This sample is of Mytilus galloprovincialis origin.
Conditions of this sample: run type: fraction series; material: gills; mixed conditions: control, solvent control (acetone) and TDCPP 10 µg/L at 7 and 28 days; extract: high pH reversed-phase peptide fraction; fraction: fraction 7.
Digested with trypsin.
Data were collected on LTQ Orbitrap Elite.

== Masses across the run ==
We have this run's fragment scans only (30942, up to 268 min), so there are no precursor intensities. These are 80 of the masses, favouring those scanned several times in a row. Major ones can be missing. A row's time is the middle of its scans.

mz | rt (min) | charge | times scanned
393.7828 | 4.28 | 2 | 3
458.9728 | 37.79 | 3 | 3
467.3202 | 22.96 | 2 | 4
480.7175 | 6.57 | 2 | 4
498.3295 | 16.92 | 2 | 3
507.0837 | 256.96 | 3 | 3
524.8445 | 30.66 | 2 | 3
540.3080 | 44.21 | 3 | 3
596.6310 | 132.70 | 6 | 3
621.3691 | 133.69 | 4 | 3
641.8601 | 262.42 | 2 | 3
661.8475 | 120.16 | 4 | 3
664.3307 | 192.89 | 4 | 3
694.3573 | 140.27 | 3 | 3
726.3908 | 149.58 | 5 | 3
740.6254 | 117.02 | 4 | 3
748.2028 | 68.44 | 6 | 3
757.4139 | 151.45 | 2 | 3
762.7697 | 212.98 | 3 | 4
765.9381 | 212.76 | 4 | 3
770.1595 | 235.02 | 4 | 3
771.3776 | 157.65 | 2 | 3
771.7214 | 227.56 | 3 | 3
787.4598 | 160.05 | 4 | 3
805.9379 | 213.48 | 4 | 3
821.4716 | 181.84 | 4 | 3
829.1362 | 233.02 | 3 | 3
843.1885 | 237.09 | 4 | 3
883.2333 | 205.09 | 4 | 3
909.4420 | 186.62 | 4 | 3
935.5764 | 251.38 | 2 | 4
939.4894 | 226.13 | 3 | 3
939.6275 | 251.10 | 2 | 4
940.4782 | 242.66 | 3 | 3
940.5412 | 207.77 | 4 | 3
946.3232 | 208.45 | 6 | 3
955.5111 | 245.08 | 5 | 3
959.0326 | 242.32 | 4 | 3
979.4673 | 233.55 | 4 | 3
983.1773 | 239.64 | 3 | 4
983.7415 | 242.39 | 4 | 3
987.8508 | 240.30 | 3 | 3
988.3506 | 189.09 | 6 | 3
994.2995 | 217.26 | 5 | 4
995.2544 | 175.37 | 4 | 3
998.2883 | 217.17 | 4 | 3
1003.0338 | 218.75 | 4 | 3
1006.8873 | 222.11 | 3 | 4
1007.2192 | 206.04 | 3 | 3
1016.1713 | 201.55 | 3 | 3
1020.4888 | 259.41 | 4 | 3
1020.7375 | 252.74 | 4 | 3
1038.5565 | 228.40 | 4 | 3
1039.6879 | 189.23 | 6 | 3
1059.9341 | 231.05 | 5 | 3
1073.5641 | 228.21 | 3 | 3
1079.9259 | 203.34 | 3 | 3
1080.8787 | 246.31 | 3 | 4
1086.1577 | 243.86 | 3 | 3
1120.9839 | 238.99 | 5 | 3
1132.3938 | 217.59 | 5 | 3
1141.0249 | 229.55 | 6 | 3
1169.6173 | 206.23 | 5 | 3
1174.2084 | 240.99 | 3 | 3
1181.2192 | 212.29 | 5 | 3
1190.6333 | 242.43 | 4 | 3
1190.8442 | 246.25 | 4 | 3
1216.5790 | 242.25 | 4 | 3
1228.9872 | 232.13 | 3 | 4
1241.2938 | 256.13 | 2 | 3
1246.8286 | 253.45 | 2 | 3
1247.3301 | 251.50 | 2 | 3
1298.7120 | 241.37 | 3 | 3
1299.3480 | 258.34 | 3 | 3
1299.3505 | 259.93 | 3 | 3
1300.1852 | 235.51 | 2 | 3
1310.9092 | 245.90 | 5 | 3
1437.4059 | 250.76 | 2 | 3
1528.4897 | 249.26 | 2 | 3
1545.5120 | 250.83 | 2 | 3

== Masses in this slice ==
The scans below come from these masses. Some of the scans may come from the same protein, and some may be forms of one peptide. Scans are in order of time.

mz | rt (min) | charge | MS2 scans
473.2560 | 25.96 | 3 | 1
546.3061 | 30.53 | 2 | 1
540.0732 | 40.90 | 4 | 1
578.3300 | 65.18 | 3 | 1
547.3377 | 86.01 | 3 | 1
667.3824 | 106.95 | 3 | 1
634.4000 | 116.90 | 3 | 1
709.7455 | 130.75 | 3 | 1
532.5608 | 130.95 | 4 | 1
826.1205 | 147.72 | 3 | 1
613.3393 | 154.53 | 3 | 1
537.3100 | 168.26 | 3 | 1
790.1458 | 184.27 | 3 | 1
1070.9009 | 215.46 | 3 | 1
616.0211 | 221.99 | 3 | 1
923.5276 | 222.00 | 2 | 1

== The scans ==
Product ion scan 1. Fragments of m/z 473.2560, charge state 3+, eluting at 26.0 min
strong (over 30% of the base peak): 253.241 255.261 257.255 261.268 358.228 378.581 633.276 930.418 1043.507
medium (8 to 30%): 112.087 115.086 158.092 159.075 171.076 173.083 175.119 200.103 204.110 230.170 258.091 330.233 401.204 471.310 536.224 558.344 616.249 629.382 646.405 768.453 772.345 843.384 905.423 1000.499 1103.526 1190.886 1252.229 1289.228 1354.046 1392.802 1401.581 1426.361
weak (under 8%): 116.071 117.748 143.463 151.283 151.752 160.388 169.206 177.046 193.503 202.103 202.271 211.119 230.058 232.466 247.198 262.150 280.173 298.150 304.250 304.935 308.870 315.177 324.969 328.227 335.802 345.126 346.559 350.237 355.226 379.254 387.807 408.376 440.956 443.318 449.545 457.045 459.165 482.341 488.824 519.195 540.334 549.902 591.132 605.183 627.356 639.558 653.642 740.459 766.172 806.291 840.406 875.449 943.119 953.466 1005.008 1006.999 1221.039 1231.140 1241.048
Explained peaks: {"175.12": "y1 +R", "262.15": "y2 +S", "536.22": "y4 +C[+57.0215]N", "633.28": "y5 +P", "358.23": "b1 +[+229.1629]-Q", "471.31": "b2 +I", "558.34": "b3 +S", "629.38": "b4 +A", "158.09": "y1-NH3", "519.20": "y4-NH3", "616.25": "y5-NH3", "772.35": "y6-NH3", "843.38": "y7-NH3", "930.42": "y8-NH3", "1043.51": "y9-NH3", "540.33": "b3-H2O", "768.45": "b5-NH3", "330.23": "a1", "443.32": "a2", "315.18": "internal SAR", "459.17": "internal PC[+57.0215]NS", "112.09": "R-NH3 immonium", "230.17": "cleaved tag"}
Call: [+229.1629]-QISARPC[+57.0215]NSR [confident]

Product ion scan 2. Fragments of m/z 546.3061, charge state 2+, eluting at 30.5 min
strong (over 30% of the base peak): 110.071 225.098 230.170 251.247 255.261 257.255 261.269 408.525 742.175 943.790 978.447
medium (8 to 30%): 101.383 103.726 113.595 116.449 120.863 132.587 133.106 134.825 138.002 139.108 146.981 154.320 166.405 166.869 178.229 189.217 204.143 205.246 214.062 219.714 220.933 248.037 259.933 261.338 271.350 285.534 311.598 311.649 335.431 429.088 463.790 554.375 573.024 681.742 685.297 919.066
Explained peaks: none
Call: not identified

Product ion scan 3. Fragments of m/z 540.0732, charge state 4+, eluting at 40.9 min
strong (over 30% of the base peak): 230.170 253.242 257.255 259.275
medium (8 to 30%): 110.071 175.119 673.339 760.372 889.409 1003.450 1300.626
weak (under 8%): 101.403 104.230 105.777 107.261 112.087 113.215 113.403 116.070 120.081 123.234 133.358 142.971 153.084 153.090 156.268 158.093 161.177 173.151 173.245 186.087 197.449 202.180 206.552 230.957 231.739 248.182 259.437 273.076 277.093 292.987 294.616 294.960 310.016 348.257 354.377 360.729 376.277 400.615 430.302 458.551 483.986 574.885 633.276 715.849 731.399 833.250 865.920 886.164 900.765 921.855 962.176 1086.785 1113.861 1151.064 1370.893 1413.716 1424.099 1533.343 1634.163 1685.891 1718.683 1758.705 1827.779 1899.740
Explained peaks: {"175.12": "y1 +R", "673.34": "y7", "760.37": "y8 +S", "889.41": "y9 +E", "1003.45": "y10 +N", "158.09": "y1-NH3", "112.09": "R-NH3 immonium", "230.17": "cleaved tag"}
Call: [+229.1629]-K[+229.1629]LPK[+229.1629]NESGGAGQQR [fairly confident]

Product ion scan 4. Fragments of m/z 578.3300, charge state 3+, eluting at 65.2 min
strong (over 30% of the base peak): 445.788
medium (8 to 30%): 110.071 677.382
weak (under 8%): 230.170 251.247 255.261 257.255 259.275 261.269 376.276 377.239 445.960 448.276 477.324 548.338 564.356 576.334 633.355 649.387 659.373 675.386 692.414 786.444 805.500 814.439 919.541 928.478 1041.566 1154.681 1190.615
Explained peaks: {"376.28": "y1 +K[+229.1629]", "477.32": "y2 +T", "564.36": "y3 +S", "692.41": "y4 +Q", "805.50": "y5 +L", "919.54": "y6 +N", "377.24": "b1 +[+229.1629]-F", "448.28": "b2 +A", "576.33": "b3 +Q", "677.38": "b4 +T", "814.44": "b5 +H", "928.48": "b6 +N", "1041.57": "b7 +L", "675.39": "y4-NH3", "659.37": "b4-H2O", "548.34": "a3", "649.39": "a4", "786.44": "a5", "110.07": "H immonium", "230.17": "cleaved tag"}
Call: [+229.1629]-FAQTHNLQSTK[+229.1629] [confident]

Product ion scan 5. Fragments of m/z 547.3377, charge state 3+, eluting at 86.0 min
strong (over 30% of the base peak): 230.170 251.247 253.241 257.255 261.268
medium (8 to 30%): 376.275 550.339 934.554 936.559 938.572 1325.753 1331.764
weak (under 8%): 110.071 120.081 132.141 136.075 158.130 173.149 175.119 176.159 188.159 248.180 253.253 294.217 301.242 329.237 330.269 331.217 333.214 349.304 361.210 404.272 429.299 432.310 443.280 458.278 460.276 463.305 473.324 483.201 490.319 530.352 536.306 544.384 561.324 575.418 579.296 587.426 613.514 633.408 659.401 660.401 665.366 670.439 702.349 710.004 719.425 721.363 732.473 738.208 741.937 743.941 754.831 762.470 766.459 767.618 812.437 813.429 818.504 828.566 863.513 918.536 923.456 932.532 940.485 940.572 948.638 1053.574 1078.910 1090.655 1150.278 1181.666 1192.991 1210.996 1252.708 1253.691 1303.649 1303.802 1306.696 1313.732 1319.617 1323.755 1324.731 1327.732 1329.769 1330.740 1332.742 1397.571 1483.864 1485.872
Explained peaks: {"376.28": "y1 +K[+229.1629]", "463.31": "y2 +S", "550.34": "y3 +S", "665.37": "y4 +D", "812.44": "y5 +F", "940.49": "y6 +Q", "1053.57": "y7 +L", "587.43": "b1 +[+229.1629]-K[+229.1629]", "294.22": "b1^2+", "828.57": "b3 +LQ", "1090.66": "b5 +FD", "923.46": "y6-NH3", "120.08": "F immonium", "230.17": "cleaved tag"}
Call: [+229.1629]-K[+229.1629]LQFDSSK[+229.1629] [fairly confident]

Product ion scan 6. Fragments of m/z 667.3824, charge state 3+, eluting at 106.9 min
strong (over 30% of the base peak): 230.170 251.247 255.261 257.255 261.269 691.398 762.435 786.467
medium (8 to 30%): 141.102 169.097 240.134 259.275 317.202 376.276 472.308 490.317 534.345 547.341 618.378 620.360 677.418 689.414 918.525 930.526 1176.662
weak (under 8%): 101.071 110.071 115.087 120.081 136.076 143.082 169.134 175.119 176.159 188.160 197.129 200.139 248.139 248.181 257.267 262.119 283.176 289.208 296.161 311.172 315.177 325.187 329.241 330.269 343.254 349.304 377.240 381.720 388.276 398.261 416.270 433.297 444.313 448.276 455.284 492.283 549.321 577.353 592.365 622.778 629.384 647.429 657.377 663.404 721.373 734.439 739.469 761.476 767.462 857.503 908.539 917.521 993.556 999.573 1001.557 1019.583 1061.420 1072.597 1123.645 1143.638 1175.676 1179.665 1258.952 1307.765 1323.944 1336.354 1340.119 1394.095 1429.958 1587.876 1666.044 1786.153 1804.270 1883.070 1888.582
Explained peaks: {"376.28": "y1 +K[+229.1629]", "433.30": "y2 +G", "490.32": "y3 +G", "547.34": "y4 +G", "618.38": "y5 +A", "689.41": "y6 +A", "786.47": "y7 +P", "857.50": "y8 +A", "999.57": "y10 +AA", "377.24": "b1 +[+229.1629]-F", "448.28": "b2 +A", "762.44": "b6", "930.53": "b8 +PA", "1001.56": "b9 +A", "1072.60": "b10 +A", "1143.64": "b11 +A", "416.27": "y2-NH3", "472.31": "y3-H2O", "734.44": "a6", "240.13": "internal PAA", "311.17": "internal PAAA", "120.08": "F immonium", "230.17": "cleaved tag"}
Call: [+229.1629]-FAAAATPAAAAAPAAGGGK[+229.1629] [fairly confident]

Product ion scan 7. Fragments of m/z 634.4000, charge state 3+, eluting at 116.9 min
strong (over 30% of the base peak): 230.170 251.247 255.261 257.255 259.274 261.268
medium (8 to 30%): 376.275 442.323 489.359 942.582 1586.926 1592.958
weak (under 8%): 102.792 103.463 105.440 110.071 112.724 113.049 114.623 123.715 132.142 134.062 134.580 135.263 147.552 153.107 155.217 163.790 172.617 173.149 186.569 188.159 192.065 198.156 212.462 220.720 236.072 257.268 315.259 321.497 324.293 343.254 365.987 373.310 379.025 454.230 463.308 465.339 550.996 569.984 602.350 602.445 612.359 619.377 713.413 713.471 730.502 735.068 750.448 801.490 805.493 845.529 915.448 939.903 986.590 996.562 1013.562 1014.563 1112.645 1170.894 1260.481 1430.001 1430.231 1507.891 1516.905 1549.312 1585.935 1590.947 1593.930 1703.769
Explained peaks: {"376.28": "y1 +K[+229.1629]", "489.36": "y2 +I", "602.45": "y3 +L", "730.50": "y4 +Q", "845.53": "y5 +D", "942.58": "y6 +P", "343.25": "b1 +[+229.1629]-L", "442.32": "b2 +V", "602.35": "b3 +C[+57.0215]", "713.47": "y4-NH3", "315.26": "a1", "230.17": "cleaved tag"}
Call: [+229.1629]-LVC[+57.0215]K[+229.1629]PDQLIK[+229.1629] [fairly confident]

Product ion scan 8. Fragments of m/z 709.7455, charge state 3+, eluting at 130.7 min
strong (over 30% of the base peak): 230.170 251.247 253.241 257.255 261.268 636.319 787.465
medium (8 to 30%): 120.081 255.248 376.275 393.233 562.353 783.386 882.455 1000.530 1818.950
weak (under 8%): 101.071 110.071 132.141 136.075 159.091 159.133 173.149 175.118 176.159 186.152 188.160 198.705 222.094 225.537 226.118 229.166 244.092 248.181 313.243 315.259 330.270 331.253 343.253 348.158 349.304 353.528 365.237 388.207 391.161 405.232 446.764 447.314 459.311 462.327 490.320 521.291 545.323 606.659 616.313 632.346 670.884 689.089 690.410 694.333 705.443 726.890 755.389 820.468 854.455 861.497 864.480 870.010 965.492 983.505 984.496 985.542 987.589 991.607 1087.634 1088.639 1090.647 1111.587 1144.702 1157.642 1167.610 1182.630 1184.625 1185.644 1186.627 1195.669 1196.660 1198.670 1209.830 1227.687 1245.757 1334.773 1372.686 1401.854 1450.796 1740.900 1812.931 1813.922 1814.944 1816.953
Explained peaks: {"376.28": "y1 +K[+229.1629]", "562.35": "y2 +W", "690.41": "y3 +Q", "787.47": "y4 +P", "393.23": "b1 +[+229.1629]-Y", "521.29": "b2 +Q", "636.32": "b3 +D", "783.39": "b4 +F", "882.46": "b5 +V", "983.51": "b6 +T", "670.88": "b7^2+ +K[+229.1629]", "545.32": "y2-NH3", "965.49": "b6-H2O", "365.24": "a1", "755.39": "a4", "854.46": "a5", "391.16": "internal QDF", "705.44": "internal FVTK[+229.1629]", "101.07": "Q immonium", "120.08": "F immonium", "136.08": "Y immonium", "159.09": "W immonium", "230.17": "cleaved tag"}
Call: [+229.1629]-YQDFVTK[+229.1629]PQWK[+229.1629] [confident]

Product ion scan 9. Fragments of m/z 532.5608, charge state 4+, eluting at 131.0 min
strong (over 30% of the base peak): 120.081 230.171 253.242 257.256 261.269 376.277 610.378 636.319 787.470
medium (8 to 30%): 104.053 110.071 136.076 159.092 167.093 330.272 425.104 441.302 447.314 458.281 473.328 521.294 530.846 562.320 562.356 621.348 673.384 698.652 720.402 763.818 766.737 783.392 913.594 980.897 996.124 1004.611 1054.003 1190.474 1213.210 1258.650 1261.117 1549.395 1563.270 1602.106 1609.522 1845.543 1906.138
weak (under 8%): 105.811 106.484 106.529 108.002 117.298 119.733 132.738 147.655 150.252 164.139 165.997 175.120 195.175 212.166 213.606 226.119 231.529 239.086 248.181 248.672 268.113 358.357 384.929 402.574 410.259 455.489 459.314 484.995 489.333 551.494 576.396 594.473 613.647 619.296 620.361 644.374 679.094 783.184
Same neutral mass as scan 8, in a different charge state and at about the same time. The peaks in common include that scan's b2, b3, b4, y1, y2 and y4.
Explained peaks: {"376.28": "y1 +K[+229.1629]", "562.36": "y2 +W", "787.47": "y4 +PQ", "521.29": "b2 +[+229.1629]-YQ", "636.32": "b3 +D", "783.39": "b4 +F", "673.38": "y3-NH3", "619.30": "b3-NH3", "120.08": "F immonium", "136.08": "Y immonium", "159.09": "W immonium", "230.17": "cleaved tag"}
Call: [+229.1629]-YQDFVTK[+229.1629]PQWK[+229.1629] [confident]

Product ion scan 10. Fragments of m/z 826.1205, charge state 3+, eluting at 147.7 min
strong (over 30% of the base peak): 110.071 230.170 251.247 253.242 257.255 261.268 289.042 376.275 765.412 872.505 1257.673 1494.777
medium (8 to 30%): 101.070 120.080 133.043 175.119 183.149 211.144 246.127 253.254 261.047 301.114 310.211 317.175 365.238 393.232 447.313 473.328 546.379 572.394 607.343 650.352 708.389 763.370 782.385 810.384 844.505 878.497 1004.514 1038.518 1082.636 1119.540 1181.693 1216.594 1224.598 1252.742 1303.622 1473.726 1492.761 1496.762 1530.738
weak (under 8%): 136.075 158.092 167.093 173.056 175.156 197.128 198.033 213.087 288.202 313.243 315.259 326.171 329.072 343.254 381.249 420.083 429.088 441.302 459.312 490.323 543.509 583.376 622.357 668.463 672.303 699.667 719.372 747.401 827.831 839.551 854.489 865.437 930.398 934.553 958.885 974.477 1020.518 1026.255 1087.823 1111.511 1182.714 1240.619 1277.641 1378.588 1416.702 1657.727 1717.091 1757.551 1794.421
Explained peaks: {"376.28": "y1 +K[+229.1629]", "447.31": "y2 +A", "607.34": "y3 +C[+57.0215]", "708.39": "y4 +T", "765.41": "y5 +G", "878.50": "y6 +I", "1038.52": "y7 +C[+57.0215]", "1224.60": "y8 +W", "173.06": "b2 +DG", "301.11": "b3 +Q", "872.51": "b6 +ITK[+229.1629]", "1082.64": "b8 +PI", "1181.69": "b9 +V", "1252.74": "b10 +A", "747.40": "y5-H2O", "1020.52": "y7-H2O", "1277.64": "y9-H2O", "854.49": "b6-H2O", "844.51": "a6", "310.21": "internal PIV", "381.25": "internal PIVA", "572.39": "internal ITK[+229.1629]", "101.07": "Q immonium", "133.04": "C(cam) immonium", "230.17": "cleaved tag"}
Call: DGQITK[+229.1629]PIVAWC[+57.0215]IGTC[+57.0215]AK[+229.1629] [confident]

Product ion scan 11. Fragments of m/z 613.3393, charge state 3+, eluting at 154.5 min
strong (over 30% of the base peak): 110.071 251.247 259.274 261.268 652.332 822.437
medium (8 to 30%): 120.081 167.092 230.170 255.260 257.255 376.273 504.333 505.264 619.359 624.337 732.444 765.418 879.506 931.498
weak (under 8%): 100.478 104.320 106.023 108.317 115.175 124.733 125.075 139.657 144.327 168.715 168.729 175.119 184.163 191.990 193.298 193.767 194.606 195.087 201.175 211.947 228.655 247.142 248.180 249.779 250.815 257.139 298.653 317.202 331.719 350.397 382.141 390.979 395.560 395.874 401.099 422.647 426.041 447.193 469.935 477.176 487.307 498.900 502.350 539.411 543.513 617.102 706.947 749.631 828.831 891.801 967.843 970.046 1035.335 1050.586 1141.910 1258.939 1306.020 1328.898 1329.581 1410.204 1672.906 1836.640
Explained peaks: {"376.27": "y1 +K[+229.1629]", "504.33": "y2 +Q", "619.36": "y3 +D", "732.44": "y4 +L", "879.51": "y5 +F", "317.20": "b1 +[+229.1629]-S", "505.26": "b3 +MG", "652.33": "b4 +F", "765.42": "b5 +I", "822.44": "b6 +G", "487.31": "y2-NH3", "624.34": "a4", "167.09": "internal GH-CO", "195.09": "internal GH", "110.07": "H immonium", "120.08": "F immonium", "230.17": "cleaved tag"}
Call: [+229.1629]-SMGFIGHFLDQK[+229.1629] [confident]

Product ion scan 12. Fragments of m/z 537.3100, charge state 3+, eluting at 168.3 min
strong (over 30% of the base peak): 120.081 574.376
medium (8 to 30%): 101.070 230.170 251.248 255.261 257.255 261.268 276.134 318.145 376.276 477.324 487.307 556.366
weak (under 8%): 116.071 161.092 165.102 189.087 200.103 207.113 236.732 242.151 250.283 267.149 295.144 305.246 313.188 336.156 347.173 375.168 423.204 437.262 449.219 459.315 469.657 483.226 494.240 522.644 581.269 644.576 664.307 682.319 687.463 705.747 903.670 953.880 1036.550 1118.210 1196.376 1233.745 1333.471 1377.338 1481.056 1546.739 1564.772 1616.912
Explained peaks: {"376.28": "y1 +K[+229.1629]", "477.32": "y2 +T", "574.38": "y3 +P", "687.46": "y4 +I", "189.09": "b2 +TS", "336.16": "b3 +F", "483.23": "b4 +F", "682.32": "b6 +QA", "1036.55": "b9 +LQI", "459.32": "y2-H2O", "556.37": "y3-H2O", "318.15": "b3-H2O", "664.31": "b6-H2O", "161.09": "a2", "200.10": "internal QA", "242.15": "internal LQ", "267.15": "internal FF-CO", "276.13": "internal FQ", "295.14": "internal FF", "313.19": "internal QAL", "347.17": "internal FQA", "423.20": "internal FFQ", "494.24": "internal FFQA", "101.07": "Q immonium", "120.08": "F immonium", "230.17": "cleaved tag"}
Call: TSFFQALQIPTK[+229.1629] [confident]

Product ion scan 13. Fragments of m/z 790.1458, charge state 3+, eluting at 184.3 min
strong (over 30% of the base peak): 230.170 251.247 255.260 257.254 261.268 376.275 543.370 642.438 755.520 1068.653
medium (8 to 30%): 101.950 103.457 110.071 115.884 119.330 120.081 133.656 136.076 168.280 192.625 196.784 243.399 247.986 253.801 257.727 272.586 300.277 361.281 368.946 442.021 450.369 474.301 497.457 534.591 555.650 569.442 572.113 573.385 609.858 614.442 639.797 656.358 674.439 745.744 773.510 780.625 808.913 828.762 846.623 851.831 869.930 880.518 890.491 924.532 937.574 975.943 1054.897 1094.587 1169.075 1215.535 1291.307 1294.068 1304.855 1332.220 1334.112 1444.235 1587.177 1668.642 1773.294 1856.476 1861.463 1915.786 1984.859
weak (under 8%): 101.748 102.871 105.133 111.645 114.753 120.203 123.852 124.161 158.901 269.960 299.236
Explained peaks: {"376.28": "y1 +K[+229.1629]", "674.44": "y4 +ANI", "773.51": "y5 +V", "543.37": "b3 +[+229.1629]-TVL", "642.44": "b4 +V", "755.52": "b5 +I", "1068.65": "b8 +PSE", "614.44": "a4", "230.17": "cleaved tag"}
Call: [+229.1629]-TVLVIPSENLQTAVANIK[+229.1629] [fairly confident]

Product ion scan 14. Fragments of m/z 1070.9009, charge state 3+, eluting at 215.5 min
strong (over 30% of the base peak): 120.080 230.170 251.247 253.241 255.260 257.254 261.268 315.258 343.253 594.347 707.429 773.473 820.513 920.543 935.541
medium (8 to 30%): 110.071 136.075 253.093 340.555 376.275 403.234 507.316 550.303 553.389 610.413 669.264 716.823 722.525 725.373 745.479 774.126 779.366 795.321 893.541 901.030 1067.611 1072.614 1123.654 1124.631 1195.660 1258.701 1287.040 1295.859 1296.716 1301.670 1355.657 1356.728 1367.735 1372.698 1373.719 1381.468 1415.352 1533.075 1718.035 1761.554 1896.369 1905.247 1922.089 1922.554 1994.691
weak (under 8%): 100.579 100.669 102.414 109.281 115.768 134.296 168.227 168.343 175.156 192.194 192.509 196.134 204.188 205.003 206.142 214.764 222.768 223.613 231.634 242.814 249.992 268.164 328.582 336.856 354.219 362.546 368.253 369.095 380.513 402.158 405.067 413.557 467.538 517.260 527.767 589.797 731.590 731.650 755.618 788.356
Explained peaks: {"376.28": "y1 +K[+229.1629]", "507.32": "y2 +M", "594.35": "y3 +S", "707.43": "y4 +I", "354.22": "y4^2+", "820.51": "y5 +I", "935.54": "y6 +D", "1301.67": "y9 +DNH", "1372.70": "y10 +A", "343.25": "b1 +[+229.1629]-L", "553.39": "b3 +PL", "610.41": "b4 +G", "773.47": "b5 +Y", "920.54": "b6 +F", "1067.61": "b7 +F", "1124.63": "b8 +G", "1195.66": "b9 +A", "1296.72": "b10 +T", "315.26": "a1", "745.48": "a5", "253.09": "internal HD", "268.16": "internal PLG", "110.07": "H immonium", "120.08": "F immonium", "136.08": "Y immonium", "230.17": "cleaved tag"}
Call: [+229.1629]-LPLGYFFGATAATGELADNHDIISMK[+229.1629] [confident]

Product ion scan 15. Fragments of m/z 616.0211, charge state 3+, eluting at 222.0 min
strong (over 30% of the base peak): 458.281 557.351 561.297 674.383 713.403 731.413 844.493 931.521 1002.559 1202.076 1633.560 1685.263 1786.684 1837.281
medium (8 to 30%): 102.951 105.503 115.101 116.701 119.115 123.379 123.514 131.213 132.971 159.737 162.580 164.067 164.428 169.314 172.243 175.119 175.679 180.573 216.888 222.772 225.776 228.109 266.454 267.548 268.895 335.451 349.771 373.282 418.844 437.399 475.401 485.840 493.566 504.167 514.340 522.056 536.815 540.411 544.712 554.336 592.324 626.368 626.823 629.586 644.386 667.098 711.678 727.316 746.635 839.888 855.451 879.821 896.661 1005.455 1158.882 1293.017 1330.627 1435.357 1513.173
Explained peaks: {"175.12": "y1 +R", "561.30": "y5", "674.38": "y6 +L", "931.52": "y9 +SGL", "458.28": "b2 +[+229.1629]-DL", "557.35": "b3 +V", "644.39": "b4 +S", "731.41": "b5 +S", "844.49": "b6 +L", "1002.56": "b8 +AS", "626.37": "b4-H2O", "713.40": "b5-H2O"}
Call: [+229.1629]-DLVSSLASGLLTIGDR [confident]

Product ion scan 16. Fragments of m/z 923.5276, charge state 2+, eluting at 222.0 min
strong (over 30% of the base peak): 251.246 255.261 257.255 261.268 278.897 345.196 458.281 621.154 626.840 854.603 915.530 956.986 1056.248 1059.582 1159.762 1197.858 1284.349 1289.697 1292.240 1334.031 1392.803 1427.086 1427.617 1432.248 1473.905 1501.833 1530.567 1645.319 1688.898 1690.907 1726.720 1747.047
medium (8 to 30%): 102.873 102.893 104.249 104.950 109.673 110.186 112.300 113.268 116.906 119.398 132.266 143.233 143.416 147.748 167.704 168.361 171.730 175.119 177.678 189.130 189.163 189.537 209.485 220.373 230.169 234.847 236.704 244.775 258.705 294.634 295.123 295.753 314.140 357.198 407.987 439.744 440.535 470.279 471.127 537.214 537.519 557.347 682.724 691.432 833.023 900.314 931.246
The same neutral mass as scan 15, at another charge and at about the same time. Recurring here: that scan's b2, b3 and y1.
Explained peaks: {"175.12": "y1 +R", "1289.70": "y13", "1501.83": "y15 +LV", "345.20": "b1 +[+229.1629]-D", "458.28": "b2 +L", "557.35": "b3 +V", "915.53": "b7", "1059.58": "b9 +SG", "230.17": "cleaved tag"}
Call: [+229.1629]-DLVSSLASGLLTIGDR [fairly confident]

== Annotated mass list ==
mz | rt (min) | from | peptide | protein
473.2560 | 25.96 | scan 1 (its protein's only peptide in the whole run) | [+229.1629]-QISARPC[+57.0215]NSR | RNA-binding protein Musashi (A0A8B6E2E1) (rests on one peptide)
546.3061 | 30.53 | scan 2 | unlabelled | -
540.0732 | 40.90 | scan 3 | [+229.1629]-K[+229.1629]LPK[+229.1629]NESGGAGQQR | small monomeric GTPase (A0A8B6H9Y1)
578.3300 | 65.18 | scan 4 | [+229.1629]-FAQTHNLQSTK[+229.1629] | CCDC81 HU domain-containing protein (A0A8B6FUQ9)
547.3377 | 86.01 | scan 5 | [+229.1629]-K[+229.1629]LQFDSSK[+229.1629] | Nucleosome assembly protein 1-like 1 (A0A8B6DP34)
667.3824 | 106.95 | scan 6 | [+229.1629]-FAAAATPAAAAAPAAGGGK[+229.1629] | 60S acidic ribosomal protein P0 (B6ZCB2)
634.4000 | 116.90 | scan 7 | [+229.1629]-LVC[+57.0215]K[+229.1629]PDQLIK[+229.1629] | ATP-citrate synthase (A0A8B6DV70)
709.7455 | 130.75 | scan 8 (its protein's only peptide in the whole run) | [+229.1629]-YQDFVTK[+229.1629]PQWK[+229.1629] | Advillin (A0A8B6BW94) (rests on one peptide)
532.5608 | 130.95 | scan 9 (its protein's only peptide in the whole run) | [+229.1629]-YQDFVTK[+229.1629]PQWK[+229.1629] | Advillin (A0A8B6BW94) (rests on one peptide)
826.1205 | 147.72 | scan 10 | DGQITK[+229.1629]PIVAWC[+57.0215]IGTC[+57.0215]AK[+229.1629] | ATP-citrate synthase (A0A8B6DV70)
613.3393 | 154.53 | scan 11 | [+229.1629]-SMGFIGHFLDQK[+229.1629] | ATP-citrate synthase (A0A8B6DV70)
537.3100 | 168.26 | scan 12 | TSFFQALQIPTK[+229.1629] | 60S acidic ribosomal protein P0 (B6ZCB2)
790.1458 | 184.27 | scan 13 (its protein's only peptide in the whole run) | [+229.1629]-TVLVIPSENLQTAVANIK[+229.1629] | Protein BCCIP homolog (A0A8B6EEX1) (rests on one peptide)
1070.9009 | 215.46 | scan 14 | [+229.1629]-LPLGYFFGATAATGELADNHDIISMK[+229.1629] | Lectin, mannose-binding 2 (A0A8B6ECB0)
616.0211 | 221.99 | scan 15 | [+229.1629]-DLVSSLASGLLTIGDR | ATP-citrate synthase (A0A8B6DV70)
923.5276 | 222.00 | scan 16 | [+229.1629]-DLVSSLASGLLTIGDR | ATP-citrate synthase (A0A8B6DV70)

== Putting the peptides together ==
- Scans 6 and 12: 2 peptides of 60S acidic ribosomal protein P0 (p0, B6ZCB2). These scans cover residues 135-146 and 275-293 of its 315 residues.
- Scans 7, 10, 11, 15 and 16: 4 peptides of ATP-citrate synthase (MGAL_10B008351, A0A8B6DV70). These scans cover residues 51-60, 719-736, 905-920 and 1052-1063 of its 1095 residues.